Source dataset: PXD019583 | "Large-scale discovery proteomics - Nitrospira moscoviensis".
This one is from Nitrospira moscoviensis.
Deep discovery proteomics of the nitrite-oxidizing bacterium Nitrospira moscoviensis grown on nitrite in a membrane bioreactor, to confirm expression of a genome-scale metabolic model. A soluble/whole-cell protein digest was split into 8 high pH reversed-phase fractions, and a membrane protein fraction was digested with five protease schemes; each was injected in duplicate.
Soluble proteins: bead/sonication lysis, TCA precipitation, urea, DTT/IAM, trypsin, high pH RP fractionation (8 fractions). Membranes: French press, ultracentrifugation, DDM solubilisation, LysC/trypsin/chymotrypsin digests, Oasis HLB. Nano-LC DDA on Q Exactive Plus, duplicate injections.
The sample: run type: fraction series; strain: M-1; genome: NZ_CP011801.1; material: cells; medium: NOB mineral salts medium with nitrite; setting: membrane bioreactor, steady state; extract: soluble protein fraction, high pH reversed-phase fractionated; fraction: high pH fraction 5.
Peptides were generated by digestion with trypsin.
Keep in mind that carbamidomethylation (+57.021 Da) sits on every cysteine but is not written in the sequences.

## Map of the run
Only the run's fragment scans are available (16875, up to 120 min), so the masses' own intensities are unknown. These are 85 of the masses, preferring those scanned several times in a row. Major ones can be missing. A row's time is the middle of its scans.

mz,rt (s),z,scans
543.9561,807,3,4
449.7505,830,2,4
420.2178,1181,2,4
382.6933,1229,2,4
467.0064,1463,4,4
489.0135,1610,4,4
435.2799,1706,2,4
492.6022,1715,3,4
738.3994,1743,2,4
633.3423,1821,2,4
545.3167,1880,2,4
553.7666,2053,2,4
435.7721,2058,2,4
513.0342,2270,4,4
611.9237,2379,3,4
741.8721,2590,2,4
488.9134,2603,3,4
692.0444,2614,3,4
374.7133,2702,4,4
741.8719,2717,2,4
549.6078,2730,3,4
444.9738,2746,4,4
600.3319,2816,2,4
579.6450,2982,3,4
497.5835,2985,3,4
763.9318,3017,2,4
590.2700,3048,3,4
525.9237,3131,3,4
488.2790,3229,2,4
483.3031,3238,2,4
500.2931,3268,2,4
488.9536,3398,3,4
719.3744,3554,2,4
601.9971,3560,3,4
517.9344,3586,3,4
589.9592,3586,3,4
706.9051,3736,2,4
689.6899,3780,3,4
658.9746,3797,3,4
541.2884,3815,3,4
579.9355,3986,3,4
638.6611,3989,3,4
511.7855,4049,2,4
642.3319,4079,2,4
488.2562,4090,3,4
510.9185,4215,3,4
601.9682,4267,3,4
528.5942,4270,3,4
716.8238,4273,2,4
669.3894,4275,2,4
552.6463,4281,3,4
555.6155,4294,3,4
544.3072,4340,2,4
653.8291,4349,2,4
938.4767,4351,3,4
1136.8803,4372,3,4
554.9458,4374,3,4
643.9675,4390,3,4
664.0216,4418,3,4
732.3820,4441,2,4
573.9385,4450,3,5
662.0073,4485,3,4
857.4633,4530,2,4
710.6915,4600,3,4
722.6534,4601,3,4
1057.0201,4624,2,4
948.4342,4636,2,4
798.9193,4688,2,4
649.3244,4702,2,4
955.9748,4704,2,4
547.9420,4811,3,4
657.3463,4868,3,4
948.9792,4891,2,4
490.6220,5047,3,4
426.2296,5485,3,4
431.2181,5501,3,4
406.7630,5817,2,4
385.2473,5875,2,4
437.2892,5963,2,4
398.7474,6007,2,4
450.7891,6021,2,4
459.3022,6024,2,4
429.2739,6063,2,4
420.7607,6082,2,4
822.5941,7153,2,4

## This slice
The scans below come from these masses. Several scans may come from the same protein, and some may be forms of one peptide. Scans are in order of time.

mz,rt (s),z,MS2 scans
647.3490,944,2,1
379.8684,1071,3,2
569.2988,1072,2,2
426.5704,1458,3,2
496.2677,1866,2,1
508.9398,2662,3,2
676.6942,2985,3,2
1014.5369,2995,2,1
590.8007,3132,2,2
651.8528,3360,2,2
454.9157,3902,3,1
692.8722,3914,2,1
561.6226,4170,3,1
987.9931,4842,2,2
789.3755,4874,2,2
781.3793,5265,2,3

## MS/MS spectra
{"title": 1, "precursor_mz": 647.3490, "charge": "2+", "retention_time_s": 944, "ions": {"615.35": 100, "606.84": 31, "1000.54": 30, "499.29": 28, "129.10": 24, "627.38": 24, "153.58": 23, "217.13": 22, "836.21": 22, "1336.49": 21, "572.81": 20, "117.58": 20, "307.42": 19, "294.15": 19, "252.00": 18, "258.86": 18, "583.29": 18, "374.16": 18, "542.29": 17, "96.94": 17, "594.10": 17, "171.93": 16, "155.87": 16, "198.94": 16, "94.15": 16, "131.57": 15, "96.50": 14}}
Matches:
1. RTLQKPFEM(+15.99)K: high
From: Signal transduction response regulator, receiver domain (NITMOv2_0172, A0A0K2G7M4)
Annotated peaks:
129.10,y1-H2O
294.15,y2
499.29,b4
615.35,precursor-CH4SO++
627.38,b5
1000.54,b8

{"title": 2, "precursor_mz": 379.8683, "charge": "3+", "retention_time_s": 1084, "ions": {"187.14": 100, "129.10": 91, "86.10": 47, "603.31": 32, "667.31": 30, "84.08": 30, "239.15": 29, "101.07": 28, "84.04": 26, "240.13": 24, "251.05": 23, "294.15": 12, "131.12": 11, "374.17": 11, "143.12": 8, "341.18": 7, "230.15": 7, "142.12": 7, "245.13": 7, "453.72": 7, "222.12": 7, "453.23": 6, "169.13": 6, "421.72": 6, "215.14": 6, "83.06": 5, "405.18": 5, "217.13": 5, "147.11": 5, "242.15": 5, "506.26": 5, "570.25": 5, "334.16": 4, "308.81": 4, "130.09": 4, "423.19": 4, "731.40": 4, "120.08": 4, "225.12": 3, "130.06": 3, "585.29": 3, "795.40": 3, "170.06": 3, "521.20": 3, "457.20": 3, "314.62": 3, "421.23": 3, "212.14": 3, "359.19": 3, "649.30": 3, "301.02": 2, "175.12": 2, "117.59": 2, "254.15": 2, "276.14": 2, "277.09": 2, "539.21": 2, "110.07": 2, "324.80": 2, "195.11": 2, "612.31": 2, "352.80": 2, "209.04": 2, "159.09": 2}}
Matches:
1. TLQKPFEM(+15.99)K: very high
From: Signal transduction response regulator, receiver domain (NITMOv2_0172, A0A0K2G7M4)
Annotated peaks:
84.04,E-H2O immonium
84.08,K-NH3 immonium
86.10,L/I immonium
101.07,Q immonium
120.08,F immonium
129.10,y1-H2O
130.09,y1-NH3
147.11,y1
187.14,a2
215.14,b2
230.15,y2-CH4SO
276.14,y2-H2O
294.15,y2
334.16,y5++
359.19,y3-CH4SO
374.17,int(PFE)
405.18,y3-H2O
423.19,y3
453.23,y7-H2O++
453.72,y7-NH3++
506.26,y4-CH4SO
521.20,int(PFEM(+15.99))
570.25,y4
603.31,y5-CH4SO
649.30,y5-H2O
667.31,y5
731.40,y6-CH4SO
795.40,y6

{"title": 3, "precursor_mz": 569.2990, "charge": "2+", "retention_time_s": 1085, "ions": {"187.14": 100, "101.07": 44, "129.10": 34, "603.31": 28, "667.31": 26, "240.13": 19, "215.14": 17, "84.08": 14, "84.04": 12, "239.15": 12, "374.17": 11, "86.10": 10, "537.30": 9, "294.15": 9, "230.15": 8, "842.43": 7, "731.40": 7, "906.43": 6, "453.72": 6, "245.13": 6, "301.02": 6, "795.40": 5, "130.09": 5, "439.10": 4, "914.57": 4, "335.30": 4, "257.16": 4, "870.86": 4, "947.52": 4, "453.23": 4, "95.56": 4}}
Same neutral mass as scan 2, at another charge and at about the same time. Shared peaks include that scan's b2, y2, y5 and y6.
Matches:
1. TLQKPFEM(+15.99)K: very high
From: Signal transduction response regulator, receiver domain (NITMOv2_0172, A0A0K2G7M4)
Annotated peaks:
84.04,E-H2O immonium
84.08,K-NH3 immonium
86.10,L/I immonium
101.07,Q immonium
129.10,y1-H2O
130.09,y1-NH3
187.14,a2
215.14,b2
230.15,y2-CH4SO
245.13,int(PF)
294.15,y2
374.17,int(PFE)
453.23,y7-H2O++
453.72,y7-NH3++
603.31,y5-CH4SO
667.31,y5
795.40,y6
906.43,y7-NH3

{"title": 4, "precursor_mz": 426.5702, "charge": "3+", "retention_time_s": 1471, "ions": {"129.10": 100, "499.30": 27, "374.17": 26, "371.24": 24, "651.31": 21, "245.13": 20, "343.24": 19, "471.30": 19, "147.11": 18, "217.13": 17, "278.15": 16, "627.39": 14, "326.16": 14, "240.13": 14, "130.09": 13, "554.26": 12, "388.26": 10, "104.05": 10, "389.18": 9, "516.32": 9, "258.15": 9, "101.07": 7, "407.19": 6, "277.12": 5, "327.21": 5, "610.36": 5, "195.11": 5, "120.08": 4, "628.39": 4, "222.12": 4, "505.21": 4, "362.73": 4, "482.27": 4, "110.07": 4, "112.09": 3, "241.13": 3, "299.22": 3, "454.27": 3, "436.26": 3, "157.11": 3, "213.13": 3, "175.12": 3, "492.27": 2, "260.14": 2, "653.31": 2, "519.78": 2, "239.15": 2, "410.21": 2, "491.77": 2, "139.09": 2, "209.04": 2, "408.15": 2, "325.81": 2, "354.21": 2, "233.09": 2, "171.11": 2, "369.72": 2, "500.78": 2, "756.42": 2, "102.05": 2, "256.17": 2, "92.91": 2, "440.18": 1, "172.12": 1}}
Against scan 1, the neutral mass is about 15.99 Da lighter. Shared peaks include that scan's b4 and b5. Shifted by that mass: scan 1's y2 to 278.15.
Matches:
1. RTLQKPFEMK: very high
From: Signal transduction response regulator, receiver domain (NITMOv2_0172, A0A0K2G7M4)
Annotated peaks:
101.07,Q immonium
102.05,E immonium
104.05,M immonium
112.09,R-NH3 immonium
120.08,F immonium
129.10,y1-H2O
130.09,y1-NH3
147.11,y1
217.13,int(PF-CO)
245.13,int(PF)
258.15,b2
260.14,y2-H2O
277.12,int(FE)
278.15,y2
326.16,y5++
343.24,a3
354.21,b3-NH3
362.73,b6++
371.24,b3
374.17,int(PFE)
389.18,y3-H2O
407.19,y3
436.26,b7++
471.30,a4
482.27,b4-NH3
491.77,b8-H2O++
492.27,b8-NH3++
499.30,b4
500.78,b8++
505.21,int(PFEM)
554.26,y4
610.36,b5-NH3
627.39,b5
651.31,y5

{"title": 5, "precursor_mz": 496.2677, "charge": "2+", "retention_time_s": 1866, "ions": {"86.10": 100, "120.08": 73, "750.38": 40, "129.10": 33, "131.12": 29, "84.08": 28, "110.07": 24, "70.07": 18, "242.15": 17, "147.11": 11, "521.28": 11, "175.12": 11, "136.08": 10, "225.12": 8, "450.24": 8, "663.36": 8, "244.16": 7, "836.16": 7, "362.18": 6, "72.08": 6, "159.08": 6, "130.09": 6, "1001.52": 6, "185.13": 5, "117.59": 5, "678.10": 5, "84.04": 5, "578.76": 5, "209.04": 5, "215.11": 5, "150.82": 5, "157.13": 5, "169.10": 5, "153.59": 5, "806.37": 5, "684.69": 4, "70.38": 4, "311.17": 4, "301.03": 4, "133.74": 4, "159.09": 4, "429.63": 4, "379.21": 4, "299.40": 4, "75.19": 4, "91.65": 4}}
Matches:
1. LQSAAAAFGR: very high
From: histidine kinase (NITMOv2_4036, A0A0K2GHJ7)
Annotated peaks:
84.04,Q-NH3 immonium
86.10,L/I immonium
120.08,F immonium
159.08,int(SA)
175.12,y1
215.11,y2-NH3
225.12,b2-NH3
242.15,b2
311.17,b3-H2O
362.18,y3-NH3
379.21,y3
450.24,y4
521.28,y5
663.36,y7
750.38,y8

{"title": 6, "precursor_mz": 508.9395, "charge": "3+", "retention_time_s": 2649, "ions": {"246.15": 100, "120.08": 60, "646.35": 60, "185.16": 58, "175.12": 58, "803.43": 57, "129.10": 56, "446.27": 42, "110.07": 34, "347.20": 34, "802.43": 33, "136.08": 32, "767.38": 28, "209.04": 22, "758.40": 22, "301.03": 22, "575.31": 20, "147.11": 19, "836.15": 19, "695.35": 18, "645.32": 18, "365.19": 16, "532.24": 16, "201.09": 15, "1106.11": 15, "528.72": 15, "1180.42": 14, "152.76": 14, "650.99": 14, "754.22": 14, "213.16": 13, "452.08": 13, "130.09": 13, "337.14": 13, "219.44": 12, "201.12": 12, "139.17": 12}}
Matches:
1. LNHSATAALAEVTAR: very high
From: Multidrug efflux system protein (NITMOv2_0022, A0A0K2G680)
Annotated peaks:
110.07,H immonium
175.12,y1
246.15,y2
347.20,y3
365.19,b3
446.27,y4
575.31,y5
646.35,y6
695.35,b7

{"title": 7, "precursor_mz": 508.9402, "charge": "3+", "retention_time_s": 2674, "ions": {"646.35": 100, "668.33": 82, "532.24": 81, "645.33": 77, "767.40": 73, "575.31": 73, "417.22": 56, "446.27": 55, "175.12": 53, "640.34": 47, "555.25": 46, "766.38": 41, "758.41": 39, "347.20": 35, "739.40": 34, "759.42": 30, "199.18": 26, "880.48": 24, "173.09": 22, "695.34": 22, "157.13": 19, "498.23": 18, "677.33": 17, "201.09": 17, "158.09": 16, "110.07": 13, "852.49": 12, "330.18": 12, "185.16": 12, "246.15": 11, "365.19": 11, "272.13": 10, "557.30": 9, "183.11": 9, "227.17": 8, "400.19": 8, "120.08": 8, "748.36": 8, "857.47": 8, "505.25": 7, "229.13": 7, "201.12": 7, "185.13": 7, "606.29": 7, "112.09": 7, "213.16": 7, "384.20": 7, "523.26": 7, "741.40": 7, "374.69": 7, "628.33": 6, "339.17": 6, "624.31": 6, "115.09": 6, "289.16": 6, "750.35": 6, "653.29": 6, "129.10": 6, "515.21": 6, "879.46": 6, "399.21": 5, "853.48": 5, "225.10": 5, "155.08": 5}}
Same precursor as scan 6 and at about the same time. The peaks in common include scan 6's b3, b7, y1, y2, y3, y4, y5 and y6.
Matches:
1. LNHSATAALAEVTAR: very high
From: Multidrug efflux system protein (NITMOv2_0022, A0A0K2G680)
Annotated peaks:
110.07,H immonium
112.09,R-NH3 immonium
155.08,int(AT-H2O)
157.13,int(AL-CO)
158.09,y1-NH3
173.09,int(AT)
175.12,y1
183.11,int(VT-H2O)
185.13,int(AL)
201.09,int(AE)
201.12,int(VT)
225.10,int(HS)
229.13,y2-NH3
246.15,y2
330.18,y3-NH3
339.17,b7-H2O++
347.20,y3
365.19,b3
374.69,b8-H2O++
446.27,y4
505.25,b5-H2O
523.26,b5
557.30,y5-H2O
575.31,y5
606.29,b6-H2O
624.31,b6
628.33,y6-H2O
640.34,b13++
646.35,y6
677.33,b7-H2O
695.34,b7
748.36,b8-H2O
759.42,y7
766.38,b8
879.46,b9

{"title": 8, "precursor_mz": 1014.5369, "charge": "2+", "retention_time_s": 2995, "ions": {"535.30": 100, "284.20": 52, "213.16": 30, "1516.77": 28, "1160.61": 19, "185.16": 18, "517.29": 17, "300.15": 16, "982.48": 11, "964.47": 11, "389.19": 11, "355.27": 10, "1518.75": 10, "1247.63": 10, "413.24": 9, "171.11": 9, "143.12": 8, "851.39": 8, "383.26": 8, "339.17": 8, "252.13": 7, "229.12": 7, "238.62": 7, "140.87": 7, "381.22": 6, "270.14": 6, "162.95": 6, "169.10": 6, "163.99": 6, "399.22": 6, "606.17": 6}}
Matches:
1. VIAVEPATSPVLSGGDPGPHK: very high
From: cysteine synthase (cysK, A0A0K2GDY0)
Annotated peaks:
143.12,int(AV-CO)
169.10,int(PA)
171.11,int(AV)
185.16,a2
213.16,b2
229.12,int(VE)
252.13,int(PGP)
270.14,int(PAT)
284.20,b3
300.15,int(AVE)
355.27,a4
381.22,y3
383.26,b4
389.19,int(PGPH)
413.24,int(IAVE)
535.30,y5
851.39,y9
964.47,y10
1160.61,y12
1247.63,y13
1516.77,y16

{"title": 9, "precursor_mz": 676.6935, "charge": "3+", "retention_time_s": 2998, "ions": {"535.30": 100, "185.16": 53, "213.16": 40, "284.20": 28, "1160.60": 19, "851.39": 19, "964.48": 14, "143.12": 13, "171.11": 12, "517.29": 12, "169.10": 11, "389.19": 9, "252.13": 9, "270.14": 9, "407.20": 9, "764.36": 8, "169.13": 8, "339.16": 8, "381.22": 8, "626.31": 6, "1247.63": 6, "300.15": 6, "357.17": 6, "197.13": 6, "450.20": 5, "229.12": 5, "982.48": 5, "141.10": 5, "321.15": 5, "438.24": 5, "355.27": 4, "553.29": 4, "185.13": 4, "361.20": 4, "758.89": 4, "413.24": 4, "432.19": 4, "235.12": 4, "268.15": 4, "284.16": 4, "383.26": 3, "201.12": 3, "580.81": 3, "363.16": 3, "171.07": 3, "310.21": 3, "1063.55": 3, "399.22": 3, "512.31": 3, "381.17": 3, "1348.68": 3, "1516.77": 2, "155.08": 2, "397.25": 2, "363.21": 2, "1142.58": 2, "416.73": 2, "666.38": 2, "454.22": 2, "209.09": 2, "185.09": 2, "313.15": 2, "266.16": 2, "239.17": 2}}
Same neutral mass as scan 8, at another charge and at about the same time. Recurring here: that scan's b4, y3, y5, y9, y10, y12, y13 and y16.
Matches:
1. VIAVEPATSPVLSGGDPGPHK: very high
From: cysteine synthase (cysK, A0A0K2GDY0)
Annotated peaks:
141.10,int(PA-CO)
143.12,int(AV-CO)
155.08,int(PG)
169.10,int(PA)
169.13,int(PV-CO)
171.11,int(AV)
185.09,int(SP)
185.13,int(IA)
185.16,a2
197.13,int(PV)
201.12,int(LS)
213.16,b2
229.12,int(VE)
235.12,int(PH)
252.13,int(PGP)
266.16,y2-H2O
268.15,y5++
270.14,int(PAT)
284.20,b3
300.15,int(AVE)
310.21,int(PVL)
355.27,a4
357.17,int(PATS)
363.21,y3-H2O
381.22,y3
383.26,b4
389.19,int(PGPH)
413.24,int(IAVE)
438.24,y4
512.31,b5
535.30,y5
553.29,int(PATSPV)
580.81,y12++
758.89,y16++
764.36,y8
851.39,y9
964.48,y10
1063.55,y11
1142.58,y12-H2O
1160.60,y12
1247.63,y13
1348.68,y14
1516.77,y16

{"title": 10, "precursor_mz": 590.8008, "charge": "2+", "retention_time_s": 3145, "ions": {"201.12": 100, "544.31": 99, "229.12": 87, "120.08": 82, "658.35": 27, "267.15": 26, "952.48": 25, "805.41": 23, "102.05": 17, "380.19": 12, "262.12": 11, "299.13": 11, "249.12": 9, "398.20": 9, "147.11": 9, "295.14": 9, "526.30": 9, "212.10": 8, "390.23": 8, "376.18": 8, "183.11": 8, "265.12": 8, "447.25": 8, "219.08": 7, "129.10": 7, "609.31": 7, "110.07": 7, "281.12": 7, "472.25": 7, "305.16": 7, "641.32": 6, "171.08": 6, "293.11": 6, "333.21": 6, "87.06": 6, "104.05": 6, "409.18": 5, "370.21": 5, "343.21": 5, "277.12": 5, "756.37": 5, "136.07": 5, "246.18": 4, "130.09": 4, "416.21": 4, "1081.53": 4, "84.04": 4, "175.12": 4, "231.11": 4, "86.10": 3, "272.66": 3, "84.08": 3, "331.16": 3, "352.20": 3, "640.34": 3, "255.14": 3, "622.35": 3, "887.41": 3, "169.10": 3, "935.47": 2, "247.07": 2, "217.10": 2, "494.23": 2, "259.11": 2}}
Matches:
1. VEFFNPGGSVK: very high
From: cysteine synthase (cysK, A0A0K2GDY0)
Annotated peaks:
84.04,E-H2O immonium
84.08,K-NH3 immonium
87.06,N immonium
102.05,E immonium
120.08,F immonium
129.10,y1-H2O
130.09,y1-NH3
147.11,y1
201.12,a2
212.10,int(NP)
229.12,b2
246.18,y2
249.12,int(EF-CO)
259.11,int(EF-H2O)
262.12,int(FN)
267.15,int(FF-CO)
272.66,y6++
277.12,int(EF)
295.14,int(FF)
299.13,int(PGGS)
333.21,y3
376.18,b3
390.23,y4
398.20,int(PGGSV)
409.18,int(FFN)
447.25,y5
526.30,y6-H2O
544.31,y6
640.34,y7-H2O
641.32,y7-NH3
658.35,y7
805.41,y8
952.48,y9
1081.53,y10

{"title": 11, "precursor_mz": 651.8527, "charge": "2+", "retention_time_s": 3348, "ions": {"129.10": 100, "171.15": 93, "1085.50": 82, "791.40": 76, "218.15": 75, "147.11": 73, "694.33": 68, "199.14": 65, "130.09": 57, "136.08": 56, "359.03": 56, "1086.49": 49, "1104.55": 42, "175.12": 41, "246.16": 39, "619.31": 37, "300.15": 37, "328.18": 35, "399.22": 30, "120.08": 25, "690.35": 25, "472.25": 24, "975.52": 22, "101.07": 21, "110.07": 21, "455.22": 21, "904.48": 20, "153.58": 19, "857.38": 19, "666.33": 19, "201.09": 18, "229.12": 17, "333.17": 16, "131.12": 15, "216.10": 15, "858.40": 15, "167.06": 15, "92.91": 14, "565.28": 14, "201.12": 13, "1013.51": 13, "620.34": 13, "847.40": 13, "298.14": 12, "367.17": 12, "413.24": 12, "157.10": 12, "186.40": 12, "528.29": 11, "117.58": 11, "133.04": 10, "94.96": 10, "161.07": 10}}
Matches:
1. VVEAITAFPEAR: very high
From: Multidrug efflux system protein (NITMOv2_0022, A0A0K2G680)
Annotated peaks:
120.08,F immonium
171.15,a2
175.12,y1
199.14,b2
246.16,y2
298.14,int(PEA)
300.15,int(VEA)
328.18,b3
399.22,b4
413.24,int(VEAI)
455.22,y4-NH3
472.25,y4
619.31,y5
690.35,y6
791.40,y7
904.48,y8
975.52,y9
1104.55,y10
Apparently also in the isolation window: GRFGFEYLDAK (2+), giving y1 147.11, y2 218.15, y3 333.17, b5 565.28, b6 694.33, b9 1085.50

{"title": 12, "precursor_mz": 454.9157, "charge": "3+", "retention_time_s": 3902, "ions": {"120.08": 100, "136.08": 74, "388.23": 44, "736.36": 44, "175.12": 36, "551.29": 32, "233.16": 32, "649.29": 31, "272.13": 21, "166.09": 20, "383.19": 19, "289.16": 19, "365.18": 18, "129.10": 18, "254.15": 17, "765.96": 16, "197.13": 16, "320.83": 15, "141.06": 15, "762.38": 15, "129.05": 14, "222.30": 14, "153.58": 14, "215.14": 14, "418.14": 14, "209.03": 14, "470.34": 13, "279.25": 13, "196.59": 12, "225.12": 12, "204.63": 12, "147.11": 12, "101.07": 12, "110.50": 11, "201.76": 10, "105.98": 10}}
Matches:
1. ELGTLLGGAYVNR: high
From: Multidrug efflux system protein (NITMOv2_0022, A0A0K2G680)
Annotated peaks:
136.08,Y immonium
175.12,y1
215.14,a2
225.12,b2-H2O
272.13,y2-NH3
289.16,y2
383.19,b4-H2O
388.23,y3
551.29,y4
736.36,y7

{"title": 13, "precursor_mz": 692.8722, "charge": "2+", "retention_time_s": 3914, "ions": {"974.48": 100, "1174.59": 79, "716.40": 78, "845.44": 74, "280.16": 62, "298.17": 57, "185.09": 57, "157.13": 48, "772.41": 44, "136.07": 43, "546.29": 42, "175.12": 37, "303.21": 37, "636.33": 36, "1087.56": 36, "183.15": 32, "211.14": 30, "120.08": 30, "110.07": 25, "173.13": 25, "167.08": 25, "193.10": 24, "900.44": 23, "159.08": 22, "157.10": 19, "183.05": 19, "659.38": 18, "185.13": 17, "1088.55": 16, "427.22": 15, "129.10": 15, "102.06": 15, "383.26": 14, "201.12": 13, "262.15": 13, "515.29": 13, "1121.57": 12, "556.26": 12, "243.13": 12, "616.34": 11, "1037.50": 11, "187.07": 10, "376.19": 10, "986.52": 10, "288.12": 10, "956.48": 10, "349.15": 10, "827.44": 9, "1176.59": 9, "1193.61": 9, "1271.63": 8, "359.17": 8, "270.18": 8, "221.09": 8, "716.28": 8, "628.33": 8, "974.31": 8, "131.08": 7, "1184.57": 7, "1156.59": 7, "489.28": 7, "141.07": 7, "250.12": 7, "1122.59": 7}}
Matches:
1. LPSIEEGLGINSR: very high
From: Bifunctional protein GlmU (glmU, A0A0K2GFU2)
Annotated peaks:
102.06,E immonium
157.10,int(PS-CO)
159.08,int(EG-CO)
167.08,int(PS-H2O)
173.13,int(SI-CO)
175.12,y1
183.15,a2
185.09,int(PS)
187.07,int(EG)
201.12,int(SI)
211.14,b2
243.13,int(IE)
262.15,y2
270.18,a3
280.16,b3-H2O
298.17,b3
359.17,y3-NH3
376.19,y3
427.22,int(PSIE)
489.28,y4
546.29,y5
556.26,int(PSIEE)
636.33,y12++
659.38,y6
716.40,y7
827.44,y8-H2O
845.44,y8
956.48,y9-H2O
974.48,y9
1087.56,y10
1156.59,y11-H2O
1174.59,y11

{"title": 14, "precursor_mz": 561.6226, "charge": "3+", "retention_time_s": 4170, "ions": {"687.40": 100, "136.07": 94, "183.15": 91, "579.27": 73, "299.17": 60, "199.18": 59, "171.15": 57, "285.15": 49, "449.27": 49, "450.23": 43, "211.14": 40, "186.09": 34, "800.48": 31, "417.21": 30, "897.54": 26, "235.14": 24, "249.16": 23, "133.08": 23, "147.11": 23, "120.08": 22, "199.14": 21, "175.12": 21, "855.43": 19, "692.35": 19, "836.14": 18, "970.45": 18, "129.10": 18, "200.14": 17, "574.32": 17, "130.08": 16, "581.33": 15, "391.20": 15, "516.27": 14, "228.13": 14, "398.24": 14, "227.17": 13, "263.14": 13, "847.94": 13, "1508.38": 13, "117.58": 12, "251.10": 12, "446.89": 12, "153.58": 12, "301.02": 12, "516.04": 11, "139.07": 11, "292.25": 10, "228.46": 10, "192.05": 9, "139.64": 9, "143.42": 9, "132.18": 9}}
Matches:
1. VVSAISGVDYLESTSR: high
From: Multidrug efflux system protein (NITMOv2_0022, A0A0K2G680)
Annotated peaks:
136.07,Y immonium
171.15,a2
175.12,y1
199.14,b2
450.23,y4
579.27,y5
692.35,y6
855.43,y7
970.45,y8

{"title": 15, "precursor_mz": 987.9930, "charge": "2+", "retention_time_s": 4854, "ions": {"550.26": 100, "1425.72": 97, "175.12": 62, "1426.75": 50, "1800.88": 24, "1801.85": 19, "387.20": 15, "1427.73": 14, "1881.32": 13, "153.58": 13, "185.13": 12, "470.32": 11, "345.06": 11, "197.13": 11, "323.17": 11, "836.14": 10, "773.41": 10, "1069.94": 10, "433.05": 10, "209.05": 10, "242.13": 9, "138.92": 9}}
Matches: unidentified

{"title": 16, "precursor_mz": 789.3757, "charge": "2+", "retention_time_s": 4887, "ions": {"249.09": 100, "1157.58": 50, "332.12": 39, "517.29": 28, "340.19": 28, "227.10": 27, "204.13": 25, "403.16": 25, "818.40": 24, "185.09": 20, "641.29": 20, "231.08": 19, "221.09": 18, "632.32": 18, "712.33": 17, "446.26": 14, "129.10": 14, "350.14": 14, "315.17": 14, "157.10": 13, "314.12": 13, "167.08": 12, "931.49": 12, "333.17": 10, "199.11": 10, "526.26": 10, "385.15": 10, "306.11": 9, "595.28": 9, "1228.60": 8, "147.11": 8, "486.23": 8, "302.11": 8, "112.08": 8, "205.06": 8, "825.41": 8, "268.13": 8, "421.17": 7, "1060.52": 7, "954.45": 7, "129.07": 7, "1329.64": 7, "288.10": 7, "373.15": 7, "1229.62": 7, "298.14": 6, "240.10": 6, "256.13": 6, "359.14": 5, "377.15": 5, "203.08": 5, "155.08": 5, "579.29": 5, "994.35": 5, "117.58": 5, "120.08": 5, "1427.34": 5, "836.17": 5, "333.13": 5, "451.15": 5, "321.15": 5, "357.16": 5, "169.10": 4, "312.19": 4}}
Matches:
1. M(+15.99)TTAPEIWDALEGK: very high
From: cysteine synthase (cysK, A0A0K2GDY0)
Annotated peaks:
129.10,y1-H2O
147.11,y1
169.10,int(AP)
185.09,b2-CH4SO
199.11,int(PE-CO)
204.13,y2
221.09,a2
227.10,int(PE)
231.08,b2-H2O
249.09,b2
298.14,int(APE)
302.11,int(WD)
315.17,y3-H2O
332.12,b3-H2O
333.17,y3
340.19,int(PEI)
350.14,b3
373.15,int(WDA)
403.16,b4-H2O
421.17,b4
446.26,y4
486.23,int(IWDA)
517.29,y5
526.26,int(PEIW)
579.29,y10++
632.32,y6
641.29,int(PEIWD)
712.33,int(PEIWDA)
818.40,y7
931.49,y8
1060.52,y9
1157.58,y10
1228.60,y11

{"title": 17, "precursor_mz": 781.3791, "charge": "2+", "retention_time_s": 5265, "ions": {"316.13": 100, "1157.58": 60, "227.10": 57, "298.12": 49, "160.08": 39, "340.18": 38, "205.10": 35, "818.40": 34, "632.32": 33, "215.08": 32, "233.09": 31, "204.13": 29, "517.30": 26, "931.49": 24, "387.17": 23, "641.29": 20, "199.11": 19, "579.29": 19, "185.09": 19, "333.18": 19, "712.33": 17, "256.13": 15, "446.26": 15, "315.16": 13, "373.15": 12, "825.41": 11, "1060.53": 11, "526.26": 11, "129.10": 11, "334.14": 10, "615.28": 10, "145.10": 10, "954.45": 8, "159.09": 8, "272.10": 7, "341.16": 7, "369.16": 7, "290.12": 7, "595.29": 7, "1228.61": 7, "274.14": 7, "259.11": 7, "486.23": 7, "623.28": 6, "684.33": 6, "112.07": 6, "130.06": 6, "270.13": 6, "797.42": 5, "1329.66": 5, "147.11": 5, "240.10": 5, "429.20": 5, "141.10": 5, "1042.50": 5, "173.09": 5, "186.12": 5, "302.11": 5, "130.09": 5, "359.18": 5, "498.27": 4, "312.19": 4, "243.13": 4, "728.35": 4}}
Against scan 16, the neutral mass is about 15.99 Da lighter. The peaks in common include scan 16's y5, y6, y7, y8, y9, y10, y10++ and y11. Shifted by that mass: scan 16's b2 to 233.09, b3 to 334.14.
Matches:
1. MTTAPEIWDALEGK: very high
From: cysteine synthase (cysK, A0A0K2GDY0)
Annotated peaks:
129.10,y1-H2O
130.09,y1-NH3
145.10,int(TA-CO)
147.11,y1
159.09,W immonium
173.09,int(TA)
186.12,y2-H2O
199.11,int(PE-CO)
204.13,y2
205.10,a2
215.08,b2-H2O
227.10,int(PE)
233.09,b2
243.13,int(EI)
256.13,int(TTA-H2O)
274.14,int(TTA)
302.11,int(WD)
315.16,y3-H2O
316.13,b3-H2O
333.18,y3
334.14,b3
340.18,int(PEI)
373.15,int(WDA)
387.17,b4-H2O
429.20,int(DALE)
446.26,y4
486.23,int(IWDA)
517.30,y5
579.29,y10++
632.32,y6
641.29,int(PEIWD)
712.33,int(PEIWDA)
818.40,y7
931.49,y8
1060.53,y9
1157.58,y10
1228.61,y11
1329.66,y12

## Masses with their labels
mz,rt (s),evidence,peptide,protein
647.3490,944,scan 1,RTLQKPFEM(+15.99)K,"Signal transduction response regulator, receiver domain (A0A0K2G7M4)"
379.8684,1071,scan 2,TLQKPFEM(+15.99)K,"Signal transduction response regulator, receiver domain (A0A0K2G7M4)"
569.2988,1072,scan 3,TLQKPFEM(+15.99)K,"Signal transduction response regulator, receiver domain (A0A0K2G7M4)"
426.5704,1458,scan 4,RTLQKPFEMK,"Signal transduction response regulator, receiver domain (A0A0K2G7M4)"
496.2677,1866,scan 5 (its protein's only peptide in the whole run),LQSAAAAFGR,histidine kinase (A0A0K2GHJ7) (rests on one peptide)
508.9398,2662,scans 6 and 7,LNHSATAALAEVTAR,Multidrug efflux system protein (A0A0K2G680)
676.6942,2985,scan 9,VIAVEPATSPVLSGGDPGPHK,cysK
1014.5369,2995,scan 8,VIAVEPATSPVLSGGDPGPHK,cysK
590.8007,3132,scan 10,VEFFNPGGSVK,cysK
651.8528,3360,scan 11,VVEAITAFPEAR,Multidrug efflux system protein (A0A0K2G680)
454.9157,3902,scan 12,ELGTLLGGAYVNR,Multidrug efflux system protein (A0A0K2G680)
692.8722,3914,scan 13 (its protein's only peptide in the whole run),LPSIEEGLGINSR,glmU (rests on one peptide)
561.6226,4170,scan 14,VVSAISGVDYLESTSR,Multidrug efflux system protein (A0A0K2G680)
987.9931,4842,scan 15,unlabelled,-
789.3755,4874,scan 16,M(+15.99)TTAPEIWDALEGK,cysK
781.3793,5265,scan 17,MTTAPEIWDALEGK,cysK

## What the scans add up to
- Scans 1, 2, 3 and 4: 2 peptides of Signal transduction response regulator, receiver domain (NITMOv2_0172, A0A0K2G7M4). These scans cover residues 102-111 of its 123 residues.
- Scans 6, 7, 11, 12 and 14: 4 peptides of Multidrug efflux system protein (NITMOv2_0022, A0A0K2G680). These scans cover residues 71-86, 98-112, 582-593 and 721-733 of its 1031 residues.
- Scans 8, 9, 10, 16 and 17: 3 peptides of cysteine synthase (cysK, A0A0K2GDY0). These scans cover residues 36-46, 158-171 and 201-221 of its 309 residues.